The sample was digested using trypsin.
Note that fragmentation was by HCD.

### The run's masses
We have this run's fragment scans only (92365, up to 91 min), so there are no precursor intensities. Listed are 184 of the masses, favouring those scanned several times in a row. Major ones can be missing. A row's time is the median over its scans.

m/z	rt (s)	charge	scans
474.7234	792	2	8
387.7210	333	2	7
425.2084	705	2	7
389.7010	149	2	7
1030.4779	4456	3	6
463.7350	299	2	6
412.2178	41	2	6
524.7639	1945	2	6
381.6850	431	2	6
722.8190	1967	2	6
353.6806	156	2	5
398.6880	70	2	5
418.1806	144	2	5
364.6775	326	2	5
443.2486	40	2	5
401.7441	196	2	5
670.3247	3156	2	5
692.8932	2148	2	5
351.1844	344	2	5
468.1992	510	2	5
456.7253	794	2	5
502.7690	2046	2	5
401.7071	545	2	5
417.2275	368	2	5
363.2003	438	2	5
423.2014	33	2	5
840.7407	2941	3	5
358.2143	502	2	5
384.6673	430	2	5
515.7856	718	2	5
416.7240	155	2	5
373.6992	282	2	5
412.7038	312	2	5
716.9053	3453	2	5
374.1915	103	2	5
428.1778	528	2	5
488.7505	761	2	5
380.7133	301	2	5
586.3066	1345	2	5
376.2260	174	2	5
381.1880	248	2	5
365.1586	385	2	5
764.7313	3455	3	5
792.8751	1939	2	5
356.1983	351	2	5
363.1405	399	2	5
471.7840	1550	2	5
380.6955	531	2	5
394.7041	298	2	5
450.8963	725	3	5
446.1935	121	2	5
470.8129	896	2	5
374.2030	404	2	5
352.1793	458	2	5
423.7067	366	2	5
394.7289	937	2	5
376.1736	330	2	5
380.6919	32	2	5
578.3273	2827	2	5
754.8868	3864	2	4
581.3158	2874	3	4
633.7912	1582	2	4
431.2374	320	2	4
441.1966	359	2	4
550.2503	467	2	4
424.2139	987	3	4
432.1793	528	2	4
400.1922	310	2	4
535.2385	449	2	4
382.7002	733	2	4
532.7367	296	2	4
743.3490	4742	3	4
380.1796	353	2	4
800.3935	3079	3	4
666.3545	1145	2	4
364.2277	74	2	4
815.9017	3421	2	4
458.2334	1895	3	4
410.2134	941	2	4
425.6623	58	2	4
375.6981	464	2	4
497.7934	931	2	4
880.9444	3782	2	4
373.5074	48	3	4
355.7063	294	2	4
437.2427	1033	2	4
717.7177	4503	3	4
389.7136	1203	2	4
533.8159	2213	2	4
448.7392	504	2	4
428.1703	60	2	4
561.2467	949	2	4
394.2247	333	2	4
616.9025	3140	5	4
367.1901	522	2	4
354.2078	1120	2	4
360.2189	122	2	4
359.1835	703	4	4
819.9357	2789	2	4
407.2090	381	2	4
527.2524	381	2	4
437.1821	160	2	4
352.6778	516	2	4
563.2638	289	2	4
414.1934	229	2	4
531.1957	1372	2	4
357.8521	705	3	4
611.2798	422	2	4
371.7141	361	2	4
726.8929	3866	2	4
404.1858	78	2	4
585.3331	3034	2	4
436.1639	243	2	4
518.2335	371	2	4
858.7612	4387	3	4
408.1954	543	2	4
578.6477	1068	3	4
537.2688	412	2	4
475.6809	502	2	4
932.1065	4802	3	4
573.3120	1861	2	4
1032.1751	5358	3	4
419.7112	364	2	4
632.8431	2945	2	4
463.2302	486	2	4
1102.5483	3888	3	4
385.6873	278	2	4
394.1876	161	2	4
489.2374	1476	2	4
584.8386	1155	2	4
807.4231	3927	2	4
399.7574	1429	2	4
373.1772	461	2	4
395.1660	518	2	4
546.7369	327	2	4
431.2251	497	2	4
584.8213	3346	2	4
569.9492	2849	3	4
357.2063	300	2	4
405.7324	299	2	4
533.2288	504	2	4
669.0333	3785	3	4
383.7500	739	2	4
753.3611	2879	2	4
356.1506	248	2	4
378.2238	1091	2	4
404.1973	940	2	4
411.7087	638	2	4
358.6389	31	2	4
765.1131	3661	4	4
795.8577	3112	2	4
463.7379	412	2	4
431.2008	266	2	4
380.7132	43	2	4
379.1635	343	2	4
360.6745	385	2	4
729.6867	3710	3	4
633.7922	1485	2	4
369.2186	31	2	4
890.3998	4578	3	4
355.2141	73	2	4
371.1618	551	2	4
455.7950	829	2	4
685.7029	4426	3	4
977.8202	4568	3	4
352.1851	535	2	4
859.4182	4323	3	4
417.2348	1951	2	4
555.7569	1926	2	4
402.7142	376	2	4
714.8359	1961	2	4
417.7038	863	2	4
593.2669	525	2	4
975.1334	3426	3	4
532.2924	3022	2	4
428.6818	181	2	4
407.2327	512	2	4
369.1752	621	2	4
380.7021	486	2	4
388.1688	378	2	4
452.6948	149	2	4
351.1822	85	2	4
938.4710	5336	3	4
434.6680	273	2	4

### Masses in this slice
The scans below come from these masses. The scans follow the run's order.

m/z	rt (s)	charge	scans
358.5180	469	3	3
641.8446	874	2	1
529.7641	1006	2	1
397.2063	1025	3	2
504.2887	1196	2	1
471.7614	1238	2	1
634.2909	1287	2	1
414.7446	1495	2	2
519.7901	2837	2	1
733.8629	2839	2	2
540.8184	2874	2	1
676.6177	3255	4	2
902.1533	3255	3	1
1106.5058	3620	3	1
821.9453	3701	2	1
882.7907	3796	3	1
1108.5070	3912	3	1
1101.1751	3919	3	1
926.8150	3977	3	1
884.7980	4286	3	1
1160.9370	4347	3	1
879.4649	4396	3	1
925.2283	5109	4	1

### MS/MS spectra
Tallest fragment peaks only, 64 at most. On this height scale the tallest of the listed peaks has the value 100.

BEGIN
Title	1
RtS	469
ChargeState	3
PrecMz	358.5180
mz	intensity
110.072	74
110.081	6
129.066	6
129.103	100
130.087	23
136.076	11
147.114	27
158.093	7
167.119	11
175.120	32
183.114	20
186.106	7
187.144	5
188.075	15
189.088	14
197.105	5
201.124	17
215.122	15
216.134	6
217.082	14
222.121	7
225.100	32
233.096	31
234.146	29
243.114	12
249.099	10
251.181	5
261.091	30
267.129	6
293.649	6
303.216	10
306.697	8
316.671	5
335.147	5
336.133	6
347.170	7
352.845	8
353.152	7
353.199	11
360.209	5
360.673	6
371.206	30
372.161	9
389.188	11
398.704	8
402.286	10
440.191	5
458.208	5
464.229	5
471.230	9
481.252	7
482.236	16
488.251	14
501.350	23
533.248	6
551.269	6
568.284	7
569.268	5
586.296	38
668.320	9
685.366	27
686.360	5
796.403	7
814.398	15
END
Putative IDs:
1) KMEVSQHSK [99%]
Interpreted peaks:
| m/z | ion |
|---|---|
| 147.114 | y1 |
| 234.146 | y2 |
| 371.206 | y3 |
| 186.106 | y3^2+ |
| 586.296 | y5 |
| 293.649 | y5^2+ |
| 685.366 | y6 |
| 814.398 | y7 |
| 389.188 | b3 |
| 488.251 | b4 |
| 464.229 | b8^2+ |
| 129.103 | y1-18 |
| 130.087 | y1-17 |
| 216.134 | y2-18 |
| 353.199 | y3-18 |
| 481.252 | y4-18 |
| 482.236 | y4-17 |
| 568.284 | y5-18 |
| 569.268 | y5-17 |
| 796.403 | y7-18 |
| 398.704 | y7-18^2+ |
| 243.114 | b2-17 |
| 372.161 | b3-17 |
| 471.230 | b4-17 |
| 352.845 | precursor-17^3+ |
| 197.105 | internal HS-28 |
| 225.100 | internal HS |
| 233.096 | internal ME-28 |
| 261.091 | internal ME |
| 440.191 | internal SQHS |
| 110.072 | imm. H |

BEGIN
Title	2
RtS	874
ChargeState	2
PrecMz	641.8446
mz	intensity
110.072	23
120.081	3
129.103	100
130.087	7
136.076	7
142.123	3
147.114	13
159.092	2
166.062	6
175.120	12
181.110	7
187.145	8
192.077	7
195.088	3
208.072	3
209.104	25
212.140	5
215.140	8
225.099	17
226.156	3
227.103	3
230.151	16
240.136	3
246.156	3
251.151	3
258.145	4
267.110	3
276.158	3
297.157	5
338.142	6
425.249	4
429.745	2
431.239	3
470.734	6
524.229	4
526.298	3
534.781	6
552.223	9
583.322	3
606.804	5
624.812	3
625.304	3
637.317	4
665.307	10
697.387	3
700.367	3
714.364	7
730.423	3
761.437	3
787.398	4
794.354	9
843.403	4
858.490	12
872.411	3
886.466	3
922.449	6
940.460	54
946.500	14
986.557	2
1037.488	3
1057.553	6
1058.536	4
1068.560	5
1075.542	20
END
Putative IDs:
1) LTKPEMGHLEK [99%]
Interpreted peaks:
| m/z | ion |
|---|---|
| 147.114 | y1 |
| 276.158 | y2 |
| 526.298 | y4 |
| 583.322 | y5 |
| 714.364 | y6 |
| 843.403 | y7 |
| 940.460 | y8 |
| 470.734 | y8^2+ |
| 1068.560 | y9 |
| 534.781 | y9^2+ |
| 215.140 | b2 |
| 700.367 | b6 |
| 129.103 | y1-18 |
| 130.087 | y1-17 |
| 258.145 | y2-18 |
| 922.449 | y8-18 |
| 187.145 | a2 |
| 552.223 | internal PEMGH |
| 665.307 | internal PEMGHL |
| 110.072 | imm. H |

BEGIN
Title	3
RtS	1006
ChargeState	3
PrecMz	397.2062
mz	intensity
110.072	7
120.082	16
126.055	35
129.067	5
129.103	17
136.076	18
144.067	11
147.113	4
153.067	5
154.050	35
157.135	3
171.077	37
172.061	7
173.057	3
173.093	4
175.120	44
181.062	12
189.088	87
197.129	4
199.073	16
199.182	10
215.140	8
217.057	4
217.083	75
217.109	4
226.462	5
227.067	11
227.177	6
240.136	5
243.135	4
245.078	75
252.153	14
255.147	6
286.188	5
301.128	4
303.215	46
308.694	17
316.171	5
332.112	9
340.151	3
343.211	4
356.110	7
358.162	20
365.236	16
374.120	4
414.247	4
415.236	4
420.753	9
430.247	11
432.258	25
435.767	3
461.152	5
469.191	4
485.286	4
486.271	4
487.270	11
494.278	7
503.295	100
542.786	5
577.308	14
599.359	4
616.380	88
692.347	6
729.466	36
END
Putative IDs:
1) SEDELLAEKR [99%]
Interpreted peaks:
| m/z | ion |
|---|---|
| 175.120 | y1 |
| 303.215 | y2 |
| 432.258 | y3 |
| 503.295 | y4 |
| 252.153 | y4^2+ |
| 616.380 | y5 |
| 308.694 | y5^2+ |
| 729.466 | y6 |
| 365.236 | y6^2+ |
| 487.270 | y8^2+ |
| 217.083 | b2 |
| 332.112 | b3 |
| 461.152 | b4 |
| 286.188 | y2-17 |
| 414.247 | y3-18 |
| 415.236 | y3-17 |
| 485.286 | y4-18 |
| 486.271 | y4-17 |
| 599.359 | y5-17 |
| 420.753 | y7-18^2+ |
| 542.786 | y9-18^2+ |
| 199.073 | b2-18 |
| 189.088 | a2 |
| 199.182 | internal LL-28 |
| 215.140 | internal EL-28 |
| 227.067 | internal ED-18 |
| 227.177 | internal LL |
| 243.135 | internal EL |
| 245.078 | internal ED |
| 340.151 | internal DEL-18 |
| 356.110 | internal EDE-18 |
| 358.162 | internal DEL |
| 374.120 | internal EDE |

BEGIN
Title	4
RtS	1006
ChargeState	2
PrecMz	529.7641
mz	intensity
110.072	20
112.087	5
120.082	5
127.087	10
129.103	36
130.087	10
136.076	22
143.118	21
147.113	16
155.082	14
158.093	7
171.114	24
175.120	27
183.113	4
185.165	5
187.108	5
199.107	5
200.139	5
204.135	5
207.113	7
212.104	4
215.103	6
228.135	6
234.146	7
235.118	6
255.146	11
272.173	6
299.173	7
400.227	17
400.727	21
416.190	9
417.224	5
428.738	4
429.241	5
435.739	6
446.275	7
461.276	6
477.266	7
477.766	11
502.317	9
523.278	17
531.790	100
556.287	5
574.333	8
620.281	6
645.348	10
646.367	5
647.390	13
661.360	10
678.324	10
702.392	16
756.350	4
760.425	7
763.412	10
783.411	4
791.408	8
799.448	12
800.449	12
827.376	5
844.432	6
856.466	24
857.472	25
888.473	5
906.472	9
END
Putative IDs:
1) VDAQDINGAR [60%]
Interpreted peaks:
| m/z | ion |
|---|---|
| 175.120 | y1 |
| 417.224 | y4 |
| 844.432 | y8 |
| 215.103 | b2 |
| 756.350 | b7 |
| 158.093 | y1-17 |
| 187.108 | a2 |
| 112.087 | imm. R-17 |

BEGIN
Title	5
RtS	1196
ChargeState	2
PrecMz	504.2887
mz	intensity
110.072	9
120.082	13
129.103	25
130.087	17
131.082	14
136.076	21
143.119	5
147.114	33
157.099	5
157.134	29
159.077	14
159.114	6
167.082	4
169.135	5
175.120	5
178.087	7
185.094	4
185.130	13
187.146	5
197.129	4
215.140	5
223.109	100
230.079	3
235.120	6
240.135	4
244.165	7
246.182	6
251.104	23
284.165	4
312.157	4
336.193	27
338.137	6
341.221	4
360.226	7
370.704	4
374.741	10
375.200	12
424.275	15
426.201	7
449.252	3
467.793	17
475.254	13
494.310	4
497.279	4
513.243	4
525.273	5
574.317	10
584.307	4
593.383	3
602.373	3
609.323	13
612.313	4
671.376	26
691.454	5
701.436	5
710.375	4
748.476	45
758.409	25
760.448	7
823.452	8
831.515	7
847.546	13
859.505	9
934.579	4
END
Putative IDs:
1) ALLTPHPMK [99%]
Interpreted peaks:
| m/z | ion |
|---|---|
| 147.114 | y1 |
| 609.323 | y5 |
| 710.375 | y6 |
| 823.452 | y7 |
| 185.130 | b2 |
| 129.103 | y1-18 |
| 130.087 | y1-17 |
| 157.134 | a2 |
| 110.072 | imm. H |

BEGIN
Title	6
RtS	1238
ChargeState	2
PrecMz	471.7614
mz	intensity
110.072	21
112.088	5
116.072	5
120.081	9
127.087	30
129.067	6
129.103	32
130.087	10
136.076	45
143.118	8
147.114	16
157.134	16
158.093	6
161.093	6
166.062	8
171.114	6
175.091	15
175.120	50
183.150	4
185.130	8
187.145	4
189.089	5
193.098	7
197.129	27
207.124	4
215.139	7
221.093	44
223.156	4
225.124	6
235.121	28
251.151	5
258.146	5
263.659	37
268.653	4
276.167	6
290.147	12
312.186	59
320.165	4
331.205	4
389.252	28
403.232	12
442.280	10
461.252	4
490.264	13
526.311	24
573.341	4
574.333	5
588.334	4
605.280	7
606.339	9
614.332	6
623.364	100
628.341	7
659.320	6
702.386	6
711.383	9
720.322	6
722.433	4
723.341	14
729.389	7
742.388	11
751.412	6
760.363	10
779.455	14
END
Putative IDs:
1) YGVPHLTR [99%]
Interpreted peaks:
| m/z | ion |
|---|---|
| 175.120 | y1 |
| 276.167 | y2 |
| 389.252 | y3 |
| 526.311 | y4 |
| 263.659 | y4^2+ |
| 623.364 | y5 |
| 312.186 | y5^2+ |
| 722.433 | y6 |
| 779.455 | y7 |
| 221.093 | b2 |
| 320.165 | b3 |
| 158.093 | y1-17 |
| 606.339 | y5-17 |
| 193.098 | a2 |
| 187.145 | internal LT-28 |
| 197.129 | internal VP |
| 207.124 | internal PH-28 |
| 215.139 | internal LT |
| 223.156 | internal HL-28 |
| 235.121 | internal PH |
| 251.151 | internal HL |
| 110.072 | imm. H |
| 112.088 | imm. R-17 |
| 136.076 | imm. Y |

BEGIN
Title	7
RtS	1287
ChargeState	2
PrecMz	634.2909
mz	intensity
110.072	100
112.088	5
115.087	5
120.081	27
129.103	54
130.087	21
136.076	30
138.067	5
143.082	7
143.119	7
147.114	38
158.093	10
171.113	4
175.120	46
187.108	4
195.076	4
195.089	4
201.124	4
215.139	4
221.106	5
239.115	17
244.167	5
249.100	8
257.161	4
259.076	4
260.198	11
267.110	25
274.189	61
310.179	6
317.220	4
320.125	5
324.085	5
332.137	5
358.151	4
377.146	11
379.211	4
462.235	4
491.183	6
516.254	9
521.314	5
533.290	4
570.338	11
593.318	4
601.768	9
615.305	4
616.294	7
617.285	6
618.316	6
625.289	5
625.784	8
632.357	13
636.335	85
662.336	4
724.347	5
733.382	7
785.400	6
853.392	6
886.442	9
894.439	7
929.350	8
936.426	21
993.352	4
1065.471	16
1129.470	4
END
Putative IDs:
1) RDEMVEEGFR [45%]
Interpreted peaks:
| m/z | ion |
|---|---|
| 175.120 | y1 |
| 379.211 | y3 |
| 158.093 | y1-17 |
| 929.350 | b8-17 |
| 625.289 | precursor-18^2+ |
| 625.784 | precursor-17^2+ |
| 112.088 | imm. R-17 |
| 120.081 | imm. F |

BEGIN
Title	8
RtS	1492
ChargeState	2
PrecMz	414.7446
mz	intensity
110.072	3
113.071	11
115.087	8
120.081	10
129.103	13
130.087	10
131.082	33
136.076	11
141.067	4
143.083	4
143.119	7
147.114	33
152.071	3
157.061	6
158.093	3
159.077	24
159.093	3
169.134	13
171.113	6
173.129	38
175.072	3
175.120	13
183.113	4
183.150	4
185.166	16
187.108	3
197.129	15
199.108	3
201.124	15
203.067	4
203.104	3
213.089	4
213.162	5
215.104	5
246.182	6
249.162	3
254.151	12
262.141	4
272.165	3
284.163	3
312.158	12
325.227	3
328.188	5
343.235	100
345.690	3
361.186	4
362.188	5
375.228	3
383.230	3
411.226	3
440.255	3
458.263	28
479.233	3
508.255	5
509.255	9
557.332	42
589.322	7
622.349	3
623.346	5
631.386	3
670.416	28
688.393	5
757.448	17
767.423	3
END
Putative IDs:
1) ASLVDPVK [99%]
Interpreted peaks:
| m/z | ion |
|---|---|
| 147.114 | y1 |
| 246.182 | y2 |
| 343.235 | y3 |
| 458.263 | y4 |
| 557.332 | y5 |
| 670.416 | y6 |
| 757.448 | y7 |
| 159.077 | b2 |
| 272.165 | b3 |
| 129.103 | y1-18 |
| 130.087 | y1-17 |
| 325.227 | y3-18 |
| 440.255 | y4-18 |
| 141.067 | b2-18 |
| 254.151 | b3-18 |
| 131.082 | a2 |
| 169.134 | internal PV-28 |
| 173.129 | internal SL-28 |
| 183.113 | internal SL-18 |
| 185.166 | internal LV-28 |
| 187.108 | internal VD-28 |
| 197.129 | internal PV |
| 201.124 | internal SL |
| 213.089 | internal DP |
| 213.162 | internal LV |
| 215.104 | internal VD |
| 312.158 | internal VDP |
| 328.188 | internal LVD |
| 411.226 | internal VDPV |

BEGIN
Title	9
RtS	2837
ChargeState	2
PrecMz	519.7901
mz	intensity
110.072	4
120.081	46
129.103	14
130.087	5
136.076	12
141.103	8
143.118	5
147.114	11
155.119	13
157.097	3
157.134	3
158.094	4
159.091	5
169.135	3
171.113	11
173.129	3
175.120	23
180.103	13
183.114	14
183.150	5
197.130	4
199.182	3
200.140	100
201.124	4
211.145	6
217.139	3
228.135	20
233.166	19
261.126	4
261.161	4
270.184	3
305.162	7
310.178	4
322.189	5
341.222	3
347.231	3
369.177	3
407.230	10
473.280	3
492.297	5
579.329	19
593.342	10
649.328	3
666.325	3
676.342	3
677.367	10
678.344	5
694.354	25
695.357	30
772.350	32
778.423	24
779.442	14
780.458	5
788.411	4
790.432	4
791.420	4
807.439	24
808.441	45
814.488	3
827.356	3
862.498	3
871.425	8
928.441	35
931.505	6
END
Putative IDs:
1) FLTGFNALR [75%]
Interpreted peaks:
| m/z | ion |
|---|---|
| 175.120 | y1 |
| 473.280 | y4 |
| 677.367 | y6 |
| 778.423 | y7 |
| 261.161 | b2 |
| 158.094 | y1-17 |
| 233.166 | a2 |
| 120.081 | imm. F |

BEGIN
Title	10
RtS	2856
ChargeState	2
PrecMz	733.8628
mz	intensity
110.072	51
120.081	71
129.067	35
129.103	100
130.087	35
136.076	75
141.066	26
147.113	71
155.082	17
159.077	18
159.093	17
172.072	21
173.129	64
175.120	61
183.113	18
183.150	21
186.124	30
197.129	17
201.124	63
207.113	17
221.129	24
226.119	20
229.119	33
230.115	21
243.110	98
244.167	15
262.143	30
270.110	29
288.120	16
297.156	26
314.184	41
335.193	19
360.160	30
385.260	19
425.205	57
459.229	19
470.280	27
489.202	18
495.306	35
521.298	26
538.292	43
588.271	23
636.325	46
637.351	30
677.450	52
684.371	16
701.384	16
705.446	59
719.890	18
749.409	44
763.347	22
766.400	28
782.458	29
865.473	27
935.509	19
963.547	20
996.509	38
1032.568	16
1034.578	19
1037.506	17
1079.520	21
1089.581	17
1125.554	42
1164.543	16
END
Putative IDs:
1) AGNVEMVEVIYDK [99%]
Interpreted peaks:
| m/z | ion |
|---|---|
| 147.113 | y1 |
| 262.143 | y2 |
| 425.205 | y3 |
| 538.292 | y4 |
| 637.351 | y5 |
| 766.400 | y6 |
| 865.473 | y7 |
| 996.509 | y8 |
| 1125.554 | y9 |
| 129.067 | b2 |
| 243.110 | b3 |
| 129.103 | y1-18 |
| 130.087 | y1-17 |
| 360.160 | internal VEM |
| 459.229 | internal VEMV |
| 489.202 | internal EMVE |
| 136.076 | imm. Y |

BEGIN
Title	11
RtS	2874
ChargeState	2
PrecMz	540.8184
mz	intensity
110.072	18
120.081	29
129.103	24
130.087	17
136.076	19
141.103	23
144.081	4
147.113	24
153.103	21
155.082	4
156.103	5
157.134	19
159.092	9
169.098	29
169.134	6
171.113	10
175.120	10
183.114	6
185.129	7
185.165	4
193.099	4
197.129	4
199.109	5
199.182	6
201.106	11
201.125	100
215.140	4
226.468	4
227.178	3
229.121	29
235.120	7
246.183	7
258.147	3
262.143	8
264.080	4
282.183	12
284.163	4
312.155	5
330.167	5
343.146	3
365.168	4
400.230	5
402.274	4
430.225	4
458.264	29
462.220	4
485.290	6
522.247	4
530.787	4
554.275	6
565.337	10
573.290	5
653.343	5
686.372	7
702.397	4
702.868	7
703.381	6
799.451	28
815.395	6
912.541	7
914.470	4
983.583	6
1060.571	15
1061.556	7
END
Putative IDs:
1) PALLIDPVDK [99%]
Interpreted peaks:
| m/z | ion |
|---|---|
| 147.113 | y1 |
| 262.143 | y2 |
| 458.264 | y4 |
| 573.290 | y5 |
| 686.372 | y6 |
| 799.451 | y7 |
| 400.230 | y7^2+ |
| 912.541 | y8 |
| 983.583 | y9 |
| 169.098 | b2 |
| 282.183 | b3 |
| 129.103 | y1-18 |
| 130.087 | y1-17 |
| 141.103 | a2 |
| 312.155 | internal DPV |

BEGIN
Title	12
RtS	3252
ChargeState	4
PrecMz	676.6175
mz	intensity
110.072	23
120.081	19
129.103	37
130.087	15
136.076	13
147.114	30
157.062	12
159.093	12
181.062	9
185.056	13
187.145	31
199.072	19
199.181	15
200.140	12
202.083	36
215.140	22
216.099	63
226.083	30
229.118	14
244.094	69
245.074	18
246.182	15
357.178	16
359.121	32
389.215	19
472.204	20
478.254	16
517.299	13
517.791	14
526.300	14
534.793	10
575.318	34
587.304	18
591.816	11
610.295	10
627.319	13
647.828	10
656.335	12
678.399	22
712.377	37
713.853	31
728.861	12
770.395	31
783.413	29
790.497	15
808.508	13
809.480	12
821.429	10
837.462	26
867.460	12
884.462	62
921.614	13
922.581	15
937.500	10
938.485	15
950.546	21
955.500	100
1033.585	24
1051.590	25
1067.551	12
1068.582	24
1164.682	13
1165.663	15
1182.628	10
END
Putative IDs:
1) NELNRPLLTLLDENIATAHSVNQK [99%]
Interpreted peaks:
| m/z | ion |
|---|---|
| 147.114 | y1 |
| 389.215 | y3 |
| 575.318 | y5 |
| 712.377 | y6 |
| 783.413 | y7 |
| 884.462 | y8 |
| 955.500 | y9 |
| 478.254 | y9^2+ |
| 1068.582 | y10 |
| 534.793 | y10^2+ |
| 1182.628 | y11 |
| 591.816 | y11^2+ |
| 656.335 | y12^2+ |
| 713.853 | y13^2+ |
| 770.395 | y14^2+ |
| 244.094 | b2 |
| 357.178 | b3 |
| 627.319 | b5 |
| 837.462 | b7 |
| 950.546 | b8 |
| 1051.590 | b9 |
| 526.300 | b9^2+ |
| 1164.682 | b10 |
| 129.103 | y1-18 |
| 130.087 | y1-17 |
| 647.828 | y12-17^2+ |
| 226.083 | b2-18 |
| 610.295 | b5-17 |
| 1033.585 | b9-18 |
| 517.299 | b9-18^2+ |
| 517.791 | b9-17^2+ |
| 216.099 | a2 |
| 187.145 | internal LT-28 |
| 215.140 | internal LT |
| 229.118 | internal LD |
| 359.121 | internal DEN |
| 472.204 | internal LDEN |
| 110.072 | imm. H |

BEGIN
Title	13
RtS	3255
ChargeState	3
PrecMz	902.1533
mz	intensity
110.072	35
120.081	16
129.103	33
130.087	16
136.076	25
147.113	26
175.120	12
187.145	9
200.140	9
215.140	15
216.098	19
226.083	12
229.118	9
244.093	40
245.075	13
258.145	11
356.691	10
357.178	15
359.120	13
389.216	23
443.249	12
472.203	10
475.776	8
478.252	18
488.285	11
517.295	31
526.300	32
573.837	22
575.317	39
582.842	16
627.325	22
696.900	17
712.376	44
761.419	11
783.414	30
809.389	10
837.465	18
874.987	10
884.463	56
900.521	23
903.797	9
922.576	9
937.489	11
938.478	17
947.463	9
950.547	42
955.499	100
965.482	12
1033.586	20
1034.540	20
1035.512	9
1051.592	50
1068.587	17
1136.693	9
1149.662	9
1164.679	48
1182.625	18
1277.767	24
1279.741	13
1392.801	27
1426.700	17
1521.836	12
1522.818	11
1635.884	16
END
Putative IDs:
1) NELNRPLLTLLDENIATAHSVNQK with an M+1 precursor [99%]
Interpreted peaks:
| m/z | ion |
|---|---|
| 147.113 | y1 |
| 389.216 | y3 |
| 488.285 | y4 |
| 575.317 | y5 |
| 712.376 | y6 |
| 356.691 | y6^2+ |
| 783.414 | y7 |
| 884.463 | y8 |
| 955.499 | y9 |
| 478.252 | y9^2+ |
| 1068.587 | y10 |
| 1182.625 | y11 |
| 1426.700 | y13 |
| 244.093 | b2 |
| 357.178 | b3 |
| 627.325 | b5 |
| 837.465 | b7 |
| 950.547 | b8 |
| 475.776 | b8^2+ |
| 1051.592 | b9 |
| 526.300 | b9^2+ |
| 1164.679 | b10 |
| 582.842 | b10^2+ |
| 1277.767 | b11 |
| 1392.801 | b12 |
| 696.900 | b12^2+ |
| 1521.836 | b13 |
| 761.419 | b13^2+ |
| 1635.884 | b14 |
| 874.987 | b15^2+ |
| 129.103 | y1-18 |
| 130.087 | y1-17 |
| 258.145 | y2-17 |
| 937.489 | y9-18 |
| 938.478 | y9-17 |
| 226.083 | b2-18 |
| 1033.586 | b9-18 |
| 517.295 | b9-18^2+ |
| 573.837 | b10-18^2+ |
| 216.098 | a2 |
| 187.145 | internal LT-28 |
| 215.140 | internal LT |
| 229.118 | internal LD |
| 359.120 | internal DEN |
| 443.249 | internal TLLD |
| 472.203 | internal LDEN |
| 110.072 | imm. H |

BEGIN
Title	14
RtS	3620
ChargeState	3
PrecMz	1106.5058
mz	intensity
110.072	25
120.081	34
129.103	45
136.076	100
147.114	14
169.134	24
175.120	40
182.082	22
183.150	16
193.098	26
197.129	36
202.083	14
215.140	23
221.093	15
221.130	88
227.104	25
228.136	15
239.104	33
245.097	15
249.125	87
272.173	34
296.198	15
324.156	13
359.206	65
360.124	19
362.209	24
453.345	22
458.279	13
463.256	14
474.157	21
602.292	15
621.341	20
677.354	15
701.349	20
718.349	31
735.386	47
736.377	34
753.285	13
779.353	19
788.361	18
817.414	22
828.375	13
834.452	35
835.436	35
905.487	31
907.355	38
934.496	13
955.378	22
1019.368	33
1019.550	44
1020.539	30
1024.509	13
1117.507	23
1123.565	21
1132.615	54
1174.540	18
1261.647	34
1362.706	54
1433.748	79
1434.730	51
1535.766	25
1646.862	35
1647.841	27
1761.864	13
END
Putative IDs:
1) TFLTSDAVVTENKEPEPVVAGNPM(ox)DNSGYGY [90%]
Interpreted peaks:
| m/z | ion |
|---|---|
| 182.082 | y1 |
| 239.104 | y2 |
| 249.125 | b2 |
| 362.209 | b3 |
| 463.256 | b4 |
| 934.496 | b9 |
| 1535.766 | b14 |
| 1761.864 | b16 |
| 221.093 | y2-18 |
| 955.378 | y9-64 |
| 718.349 | b7-18 |
| 817.414 | b8-18 |
| 221.130 | a2 |
| 228.136 | internal VAG |
| 296.198 | internal PVV |
| 324.156 | internal PEP |
| 360.124 | internal PM(ox)D |
| 120.081 | imm. F |
| 136.076 | imm. Y |

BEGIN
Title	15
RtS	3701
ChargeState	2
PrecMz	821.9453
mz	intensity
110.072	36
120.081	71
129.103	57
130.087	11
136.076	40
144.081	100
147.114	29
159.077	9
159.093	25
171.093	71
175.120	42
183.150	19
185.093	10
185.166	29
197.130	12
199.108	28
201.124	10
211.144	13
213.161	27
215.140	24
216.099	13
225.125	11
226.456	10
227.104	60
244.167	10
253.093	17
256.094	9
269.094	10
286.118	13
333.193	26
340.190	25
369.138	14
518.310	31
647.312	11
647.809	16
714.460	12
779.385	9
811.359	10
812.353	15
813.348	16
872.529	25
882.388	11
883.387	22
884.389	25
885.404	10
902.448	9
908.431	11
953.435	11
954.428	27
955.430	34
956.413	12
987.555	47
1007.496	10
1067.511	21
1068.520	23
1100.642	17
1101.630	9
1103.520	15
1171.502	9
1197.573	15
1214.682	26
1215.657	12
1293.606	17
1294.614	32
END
Putative IDs:
1) VLLTLSNGPDDPFVR [90%]
Interpreted peaks:
| m/z | ion |
|---|---|
| 175.120 | y1 |
| 518.310 | y4 |
| 902.448 | y8 |
| 1103.520 | y10 |
| 213.161 | b2 |
| 185.166 | a2 |
| 120.081 | imm. F |

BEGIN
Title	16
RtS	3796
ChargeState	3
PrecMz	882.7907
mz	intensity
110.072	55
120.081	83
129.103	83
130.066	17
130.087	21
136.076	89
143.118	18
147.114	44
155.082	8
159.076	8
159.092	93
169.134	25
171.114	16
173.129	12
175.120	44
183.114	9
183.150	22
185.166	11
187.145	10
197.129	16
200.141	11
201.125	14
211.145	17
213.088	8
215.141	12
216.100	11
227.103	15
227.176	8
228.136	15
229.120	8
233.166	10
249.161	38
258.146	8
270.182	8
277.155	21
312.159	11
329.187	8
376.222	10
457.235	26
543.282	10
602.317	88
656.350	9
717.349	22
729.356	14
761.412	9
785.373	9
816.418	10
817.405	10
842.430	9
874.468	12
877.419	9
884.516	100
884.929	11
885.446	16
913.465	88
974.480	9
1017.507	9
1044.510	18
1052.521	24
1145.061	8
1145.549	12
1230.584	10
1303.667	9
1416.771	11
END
Putative IDs:
1) IYSQLGVIKEDGLWMPVDPETQK [99%]
Interpreted peaks:
| m/z | ion |
|---|---|
| 147.114 | y1 |
| 376.222 | y3 |
| 602.317 | y5 |
| 717.349 | y6 |
| 816.418 | y7 |
| 913.465 | y8 |
| 457.235 | y8^2+ |
| 1044.510 | y9 |
| 1230.584 | y10 |
| 277.155 | b2 |
| 761.412 | b7 |
| 1303.667 | b12 |
| 1416.771 | b13 |
| 129.103 | y1-18 |
| 130.087 | y1-17 |
| 258.146 | y2-17 |
| 249.161 | a2 |
| 143.118 | internal LG-28 |
| 169.134 | internal PV-28 |
| 171.114 | internal LG |
| 197.129 | internal PV |
| 213.088 | internal DP |
| 216.100 | internal SQ |
| 227.103 | internal PE |
| 270.182 | internal LGV |
| 312.159 | internal PVD |
| 136.076 | imm. Y |
| 159.092 | imm. W |

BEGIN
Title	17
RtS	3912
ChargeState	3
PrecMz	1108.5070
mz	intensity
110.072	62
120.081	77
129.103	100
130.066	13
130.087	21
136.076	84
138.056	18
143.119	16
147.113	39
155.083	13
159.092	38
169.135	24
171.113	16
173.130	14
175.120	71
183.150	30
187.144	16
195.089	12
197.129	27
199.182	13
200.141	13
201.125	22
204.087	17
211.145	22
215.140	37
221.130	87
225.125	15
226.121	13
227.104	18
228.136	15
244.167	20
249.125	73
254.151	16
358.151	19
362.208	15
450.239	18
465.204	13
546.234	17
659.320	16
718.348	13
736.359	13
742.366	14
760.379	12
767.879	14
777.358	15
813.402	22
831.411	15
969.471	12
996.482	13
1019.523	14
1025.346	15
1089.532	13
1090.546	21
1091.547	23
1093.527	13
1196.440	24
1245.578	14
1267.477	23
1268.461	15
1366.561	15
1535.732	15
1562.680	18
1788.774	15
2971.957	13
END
Putative IDs:
1) TFLTSDAVVTENKEPEPVVAGNPMDNSGYGY and a sodium ion in place of a proton (+21.982 Da), position not fixed by the fragments [40%]
Interpreted peaks:
| m/z | ion |
|---|---|
| 546.234 | y5 |
| 1025.346 | y9 |
| 1196.440 | y11 |
| 1267.477 | y12 |
| 1366.561 | y13 |
| 1562.680 | y15 |
| 1788.774 | y17 |
| 249.125 | b2 |
| 362.208 | b3 |
| 736.359 | b7 |
| 1535.732 | b14 |
| 718.348 | b7-18 |
| 221.130 | a2 |
| 228.136 | internal VAG |
| 120.081 | imm. F |
| 136.076 | imm. Y |

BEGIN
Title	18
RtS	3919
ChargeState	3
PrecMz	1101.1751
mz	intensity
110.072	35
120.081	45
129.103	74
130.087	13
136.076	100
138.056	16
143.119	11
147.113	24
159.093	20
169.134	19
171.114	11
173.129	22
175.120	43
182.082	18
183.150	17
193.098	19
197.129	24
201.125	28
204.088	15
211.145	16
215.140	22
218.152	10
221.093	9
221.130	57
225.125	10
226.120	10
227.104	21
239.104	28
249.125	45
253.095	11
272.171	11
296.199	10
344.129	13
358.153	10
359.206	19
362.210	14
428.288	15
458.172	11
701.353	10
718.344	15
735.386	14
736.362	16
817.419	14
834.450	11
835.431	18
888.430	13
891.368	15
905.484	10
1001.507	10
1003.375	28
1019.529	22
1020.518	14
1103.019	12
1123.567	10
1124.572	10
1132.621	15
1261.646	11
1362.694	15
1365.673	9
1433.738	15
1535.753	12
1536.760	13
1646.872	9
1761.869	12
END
Relative to scan 14, this peptide measures about 15.99 Da lighter. Recurring here: that scan's b2, b3, b14, b16, y1 and y2.
Putative IDs:
1) TFLTSDAVVTENKEPEPVVAGNPMDNSGYGY [90%]
Interpreted peaks:
| m/z | ion |
|---|---|
| 182.082 | y1 |
| 239.104 | y2 |
| 1003.375 | y9 |
| 249.125 | b2 |
| 362.210 | b3 |
| 736.362 | b7 |
| 835.431 | b8 |
| 1535.753 | b14 |
| 1761.869 | b16 |
| 221.093 | y2-18 |
| 718.344 | b7-18 |
| 817.419 | b8-18 |
| 1020.518 | b19-17^2+ |
| 221.130 | a2 |
| 296.199 | internal PVV |
| 344.129 | internal PMD |
| 458.172 | internal NPMD |
| 120.081 | imm. F |
| 136.076 | imm. Y |
| 1536.760 | b14 13C |

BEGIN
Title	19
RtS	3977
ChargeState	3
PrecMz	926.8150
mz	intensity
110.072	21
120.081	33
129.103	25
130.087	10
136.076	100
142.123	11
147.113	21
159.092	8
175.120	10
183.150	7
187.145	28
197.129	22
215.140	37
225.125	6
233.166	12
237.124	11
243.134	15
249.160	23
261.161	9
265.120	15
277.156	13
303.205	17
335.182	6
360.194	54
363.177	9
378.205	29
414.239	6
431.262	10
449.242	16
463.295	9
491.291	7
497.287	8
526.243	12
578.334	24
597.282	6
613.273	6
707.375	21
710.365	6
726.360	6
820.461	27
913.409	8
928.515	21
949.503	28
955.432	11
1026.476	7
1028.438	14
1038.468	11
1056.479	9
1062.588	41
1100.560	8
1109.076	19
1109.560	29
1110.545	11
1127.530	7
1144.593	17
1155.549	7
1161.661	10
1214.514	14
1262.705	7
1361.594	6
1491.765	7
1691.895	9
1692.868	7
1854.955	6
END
Putative IDs:
1) ITYIAPAGHYSLNDTVLELEFQGVK [99%]
Interpreted peaks:
| m/z | ion |
|---|---|
| 147.113 | y1 |
| 303.205 | y3 |
| 431.262 | y4 |
| 578.334 | y5 |
| 707.375 | y6 |
| 820.461 | y7 |
| 949.503 | y8 |
| 1062.588 | y9 |
| 1161.661 | y10 |
| 1262.705 | y11 |
| 1491.765 | y13 |
| 1691.895 | y15 |
| 1854.955 | y16 |
| 1109.076 | y20^2+ |
| 1144.593 | y21^2+ |
| 215.140 | b2 |
| 378.205 | b3 |
| 491.291 | b4 |
| 129.103 | y1-18 |
| 130.087 | y1-17 |
| 414.239 | y4-17 |
| 1100.560 | y20-17^2+ |
| 197.129 | b2-18 |
| 360.194 | b3-18 |
| 187.145 | a2 |
| 463.295 | a4 |
| 225.125 | internal LE-18 |
| 237.124 | internal TY-28 |
| 243.134 | internal LE |
| 249.160 | internal YI-28 |
| 265.120 | internal TY |
| 277.156 | internal YI |
| 363.177 | internal PAGH |
| 449.242 | internal TYIA |
| 526.243 | internal PAGHY |
| 613.273 | internal PAGHYS |
| 110.072 | imm. H |
| 120.081 | imm. F |
| 136.076 | imm. Y |

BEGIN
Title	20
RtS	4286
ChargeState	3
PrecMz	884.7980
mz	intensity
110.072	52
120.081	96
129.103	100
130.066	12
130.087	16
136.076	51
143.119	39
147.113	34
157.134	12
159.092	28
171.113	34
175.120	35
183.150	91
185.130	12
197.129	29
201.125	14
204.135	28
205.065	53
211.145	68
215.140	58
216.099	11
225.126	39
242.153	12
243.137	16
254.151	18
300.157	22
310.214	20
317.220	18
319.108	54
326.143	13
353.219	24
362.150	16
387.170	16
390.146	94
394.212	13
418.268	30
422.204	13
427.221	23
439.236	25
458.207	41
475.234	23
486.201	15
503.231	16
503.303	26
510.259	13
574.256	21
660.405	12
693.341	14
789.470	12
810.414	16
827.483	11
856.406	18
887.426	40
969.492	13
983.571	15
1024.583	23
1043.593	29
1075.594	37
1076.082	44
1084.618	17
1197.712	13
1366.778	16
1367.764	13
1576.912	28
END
Putative IDs:
1) M(ox)GNALPLTDM(ox)PLGTAIHNIEITLGK [99%]
Interpreted peaks:
| m/z | ion |
|---|---|
| 147.113 | y1 |
| 204.135 | y2 |
| 317.220 | y3 |
| 418.268 | y4 |
| 1024.583 | y9 |
| 1366.778 | y13 |
| 1576.912 | y15 |
| 1075.594 | y20^2+ |
| 205.065 | b2 |
| 319.108 | b3 |
| 390.146 | b4 |
| 503.231 | b5 |
| 129.103 | y1-18 |
| 130.087 | y1-17 |
| 201.125 | y4-17^2+ |
| 486.201 | b5-17 |
| 362.150 | a4 |
| 475.234 | a5 |
| 427.221 | internal PLTD |
| 574.256 | internal PLTDM(ox) |
| 110.072 | imm. H |

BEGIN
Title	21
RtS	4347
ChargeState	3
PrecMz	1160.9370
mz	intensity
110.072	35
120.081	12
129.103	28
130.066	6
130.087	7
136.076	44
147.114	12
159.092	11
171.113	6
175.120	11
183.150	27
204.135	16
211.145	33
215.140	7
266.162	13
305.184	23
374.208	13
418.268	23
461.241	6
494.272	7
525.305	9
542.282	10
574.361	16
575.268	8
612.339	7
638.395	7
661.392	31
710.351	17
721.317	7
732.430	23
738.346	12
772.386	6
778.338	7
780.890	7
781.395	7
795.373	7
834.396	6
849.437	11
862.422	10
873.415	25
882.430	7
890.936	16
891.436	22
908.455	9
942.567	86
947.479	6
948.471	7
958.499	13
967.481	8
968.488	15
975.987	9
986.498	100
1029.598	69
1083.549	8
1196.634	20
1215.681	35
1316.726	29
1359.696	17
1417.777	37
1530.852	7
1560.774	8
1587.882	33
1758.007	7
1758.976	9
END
Putative IDs:
1) HKVESEYLPLYSNYGIGLTTWSPLASGVLTGK [99%]
Interpreted peaks:
| m/z | ion |
|---|---|
| 147.114 | y1 |
| 204.135 | y2 |
| 305.184 | y3 |
| 418.268 | y4 |
| 574.361 | y6 |
| 661.392 | y7 |
| 732.430 | y8 |
| 942.567 | y10 |
| 1029.598 | y11 |
| 1215.681 | y12 |
| 1316.726 | y13 |
| 1417.777 | y14 |
| 1530.852 | y15 |
| 1587.882 | y16 |
| 266.162 | b2 |
| 494.272 | b4 |
| 710.351 | b6 |
| 873.415 | b7 |
| 986.498 | b8 |
| 1083.549 | b9 |
| 542.282 | b9^2+ |
| 1196.634 | b10 |
| 1359.696 | b11 |
| 1560.774 | b13 |
| 780.890 | b13^2+ |
| 862.422 | b14^2+ |
| 890.936 | b15^2+ |
| 947.479 | b16^2+ |
| 975.987 | b17^2+ |
| 129.103 | y1-18 |
| 130.087 | y1-17 |
| 968.488 | b8-18 |
| 772.386 | b13-17^2+ |
| 882.430 | b15-17^2+ |
| 967.481 | b17-17^2+ |
| 958.499 | a8 |
| 171.113 | internal GI |
| 183.150 | internal LP-28 |
| 211.145 | internal LP |
| 215.140 | internal LT |
| 374.208 | internal YLP |
| 461.241 | internal PLYS |
| 525.305 | internal PLASGV |
| 738.346 | internal PLYSNY |
| 110.072 | imm. H |
| 136.076 | imm. Y |
| 159.092 | imm. W |
| 781.395 | b13^2+ 13C |
| 891.436 | b15^2+ 13C |

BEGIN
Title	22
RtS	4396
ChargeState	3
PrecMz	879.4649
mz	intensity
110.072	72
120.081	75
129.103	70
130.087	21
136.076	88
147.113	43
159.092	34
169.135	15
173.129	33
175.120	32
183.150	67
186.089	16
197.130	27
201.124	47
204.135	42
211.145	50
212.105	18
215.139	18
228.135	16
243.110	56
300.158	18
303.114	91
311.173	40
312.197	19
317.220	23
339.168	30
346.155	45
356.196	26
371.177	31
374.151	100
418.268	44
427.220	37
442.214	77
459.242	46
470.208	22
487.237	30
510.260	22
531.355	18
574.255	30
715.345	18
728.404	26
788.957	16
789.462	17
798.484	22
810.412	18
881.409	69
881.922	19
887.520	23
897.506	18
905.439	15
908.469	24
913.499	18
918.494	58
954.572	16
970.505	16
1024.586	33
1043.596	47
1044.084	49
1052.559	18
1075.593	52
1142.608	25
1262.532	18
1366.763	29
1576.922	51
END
Compared with scan 20, this peptide measures about 16.00 Da lighter. Recurring here: that scan's y1, y2, y3, y4, y9, y13, y15 and y20^2+. Moved by the same mass: scan 20's b3 to 303.114, b4 to 374.151, b5 to 487.237.
Putative IDs:
1) MGNALPLTDM(ox)PLGTAIHNIEITLGK [99%]
Interpreted peaks:
| m/z | ion |
|---|---|
| 147.113 | y1 |
| 204.135 | y2 |
| 317.220 | y3 |
| 418.268 | y4 |
| 531.355 | y5 |
| 887.520 | y8 |
| 1024.586 | y9 |
| 1366.763 | y13 |
| 1576.922 | y15 |
| 788.957 | y15^2+ |
| 970.505 | y18^2+ |
| 1075.593 | y20^2+ |
| 303.114 | b3 |
| 374.151 | b4 |
| 487.237 | b5 |
| 129.103 | y1-18 |
| 130.087 | y1-17 |
| 201.124 | y4-17^2+ |
| 470.208 | b5-17 |
| 346.155 | a4 |
| 459.242 | a5 |
| 243.110 | internal GNA |
| 356.196 | internal GNAL |
| 427.220 | internal PLTD |
| 574.255 | internal PLTDM(ox) |
| 110.072 | imm. H |
| 789.462 | y15^2+ 13C |

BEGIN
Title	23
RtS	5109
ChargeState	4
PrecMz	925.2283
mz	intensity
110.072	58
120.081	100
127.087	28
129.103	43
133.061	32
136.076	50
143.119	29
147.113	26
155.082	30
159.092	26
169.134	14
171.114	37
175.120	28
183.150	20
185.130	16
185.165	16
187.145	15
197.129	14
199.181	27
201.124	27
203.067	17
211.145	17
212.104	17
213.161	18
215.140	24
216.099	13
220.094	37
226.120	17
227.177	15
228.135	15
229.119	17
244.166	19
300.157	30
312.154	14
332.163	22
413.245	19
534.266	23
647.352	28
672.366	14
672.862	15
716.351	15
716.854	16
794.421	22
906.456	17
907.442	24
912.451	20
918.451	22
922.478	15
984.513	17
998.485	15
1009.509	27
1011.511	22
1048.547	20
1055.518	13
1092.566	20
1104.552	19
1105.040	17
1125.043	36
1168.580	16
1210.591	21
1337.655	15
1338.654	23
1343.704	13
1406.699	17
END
Putative IDs:
1) NPVGNPLAGIDPEEIVDTRPYTNLLSQFITGNSR [90%]
Interpreted peaks:
| m/z | ion |
|---|---|
| 175.120 | y1 |
| 534.266 | y5 |
| 647.352 | y6 |
| 794.421 | y7 |
| 922.478 | y8 |
| 1009.509 | y9 |
| 984.513 | y17^2+ |
| 212.104 | b2 |
| 1048.547 | b11 |
| 120.081 | imm. F |
| 136.076 | imm. Y |

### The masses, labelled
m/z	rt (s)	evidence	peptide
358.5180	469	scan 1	KMEVSQHSK
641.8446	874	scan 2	LTKPEMGHLEK
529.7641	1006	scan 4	VDAQDINGAR (uncertain)
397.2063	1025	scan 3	SEDELLAEKR
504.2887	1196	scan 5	ALLTPHPMK
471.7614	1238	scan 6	YGVPHLTR
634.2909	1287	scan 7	RDEMVEEGFR (only a guess)
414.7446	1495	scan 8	ASLVDPVK
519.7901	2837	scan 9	FLTGFNALR (uncertain)
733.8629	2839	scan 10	AGNVEMVEVIYDK
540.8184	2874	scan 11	PALLIDPVDK
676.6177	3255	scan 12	NELNRPLLTLLDENIATAHSVNQK
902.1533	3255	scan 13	NELNRPLLTLLDENIATAHSVNQK with an M+1 precursor
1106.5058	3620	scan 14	TFLTSDAVVTENKEPEPVVAGNPM(ox)DNSGYGY
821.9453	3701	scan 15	VLLTLSNGPDDPFVR
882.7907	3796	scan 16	IYSQLGVIKEDGLWMPVDPETQK
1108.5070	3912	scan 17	TFLTSDAVVTENKEPEPVVAGNPMDNSGYGY plus a sodium ion in place of a proton (+21.982 Da), site not determined (only a guess)
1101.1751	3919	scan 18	TFLTSDAVVTENKEPEPVVAGNPMDNSGYGY
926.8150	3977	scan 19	ITYIAPAGHYSLNDTVLELEFQGVK
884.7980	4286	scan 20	M(ox)GNALPLTDM(ox)PLGTAIHNIEITLGK
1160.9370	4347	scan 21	HKVESEYLPLYSNYGIGLTTWSPLASGVLTGK
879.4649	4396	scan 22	MGNALPLTDM(ox)PLGTAIHNIEITLGK
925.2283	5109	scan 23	NPVGNPLAGIDPEEIVDTRPYTNLLSQFITGNSR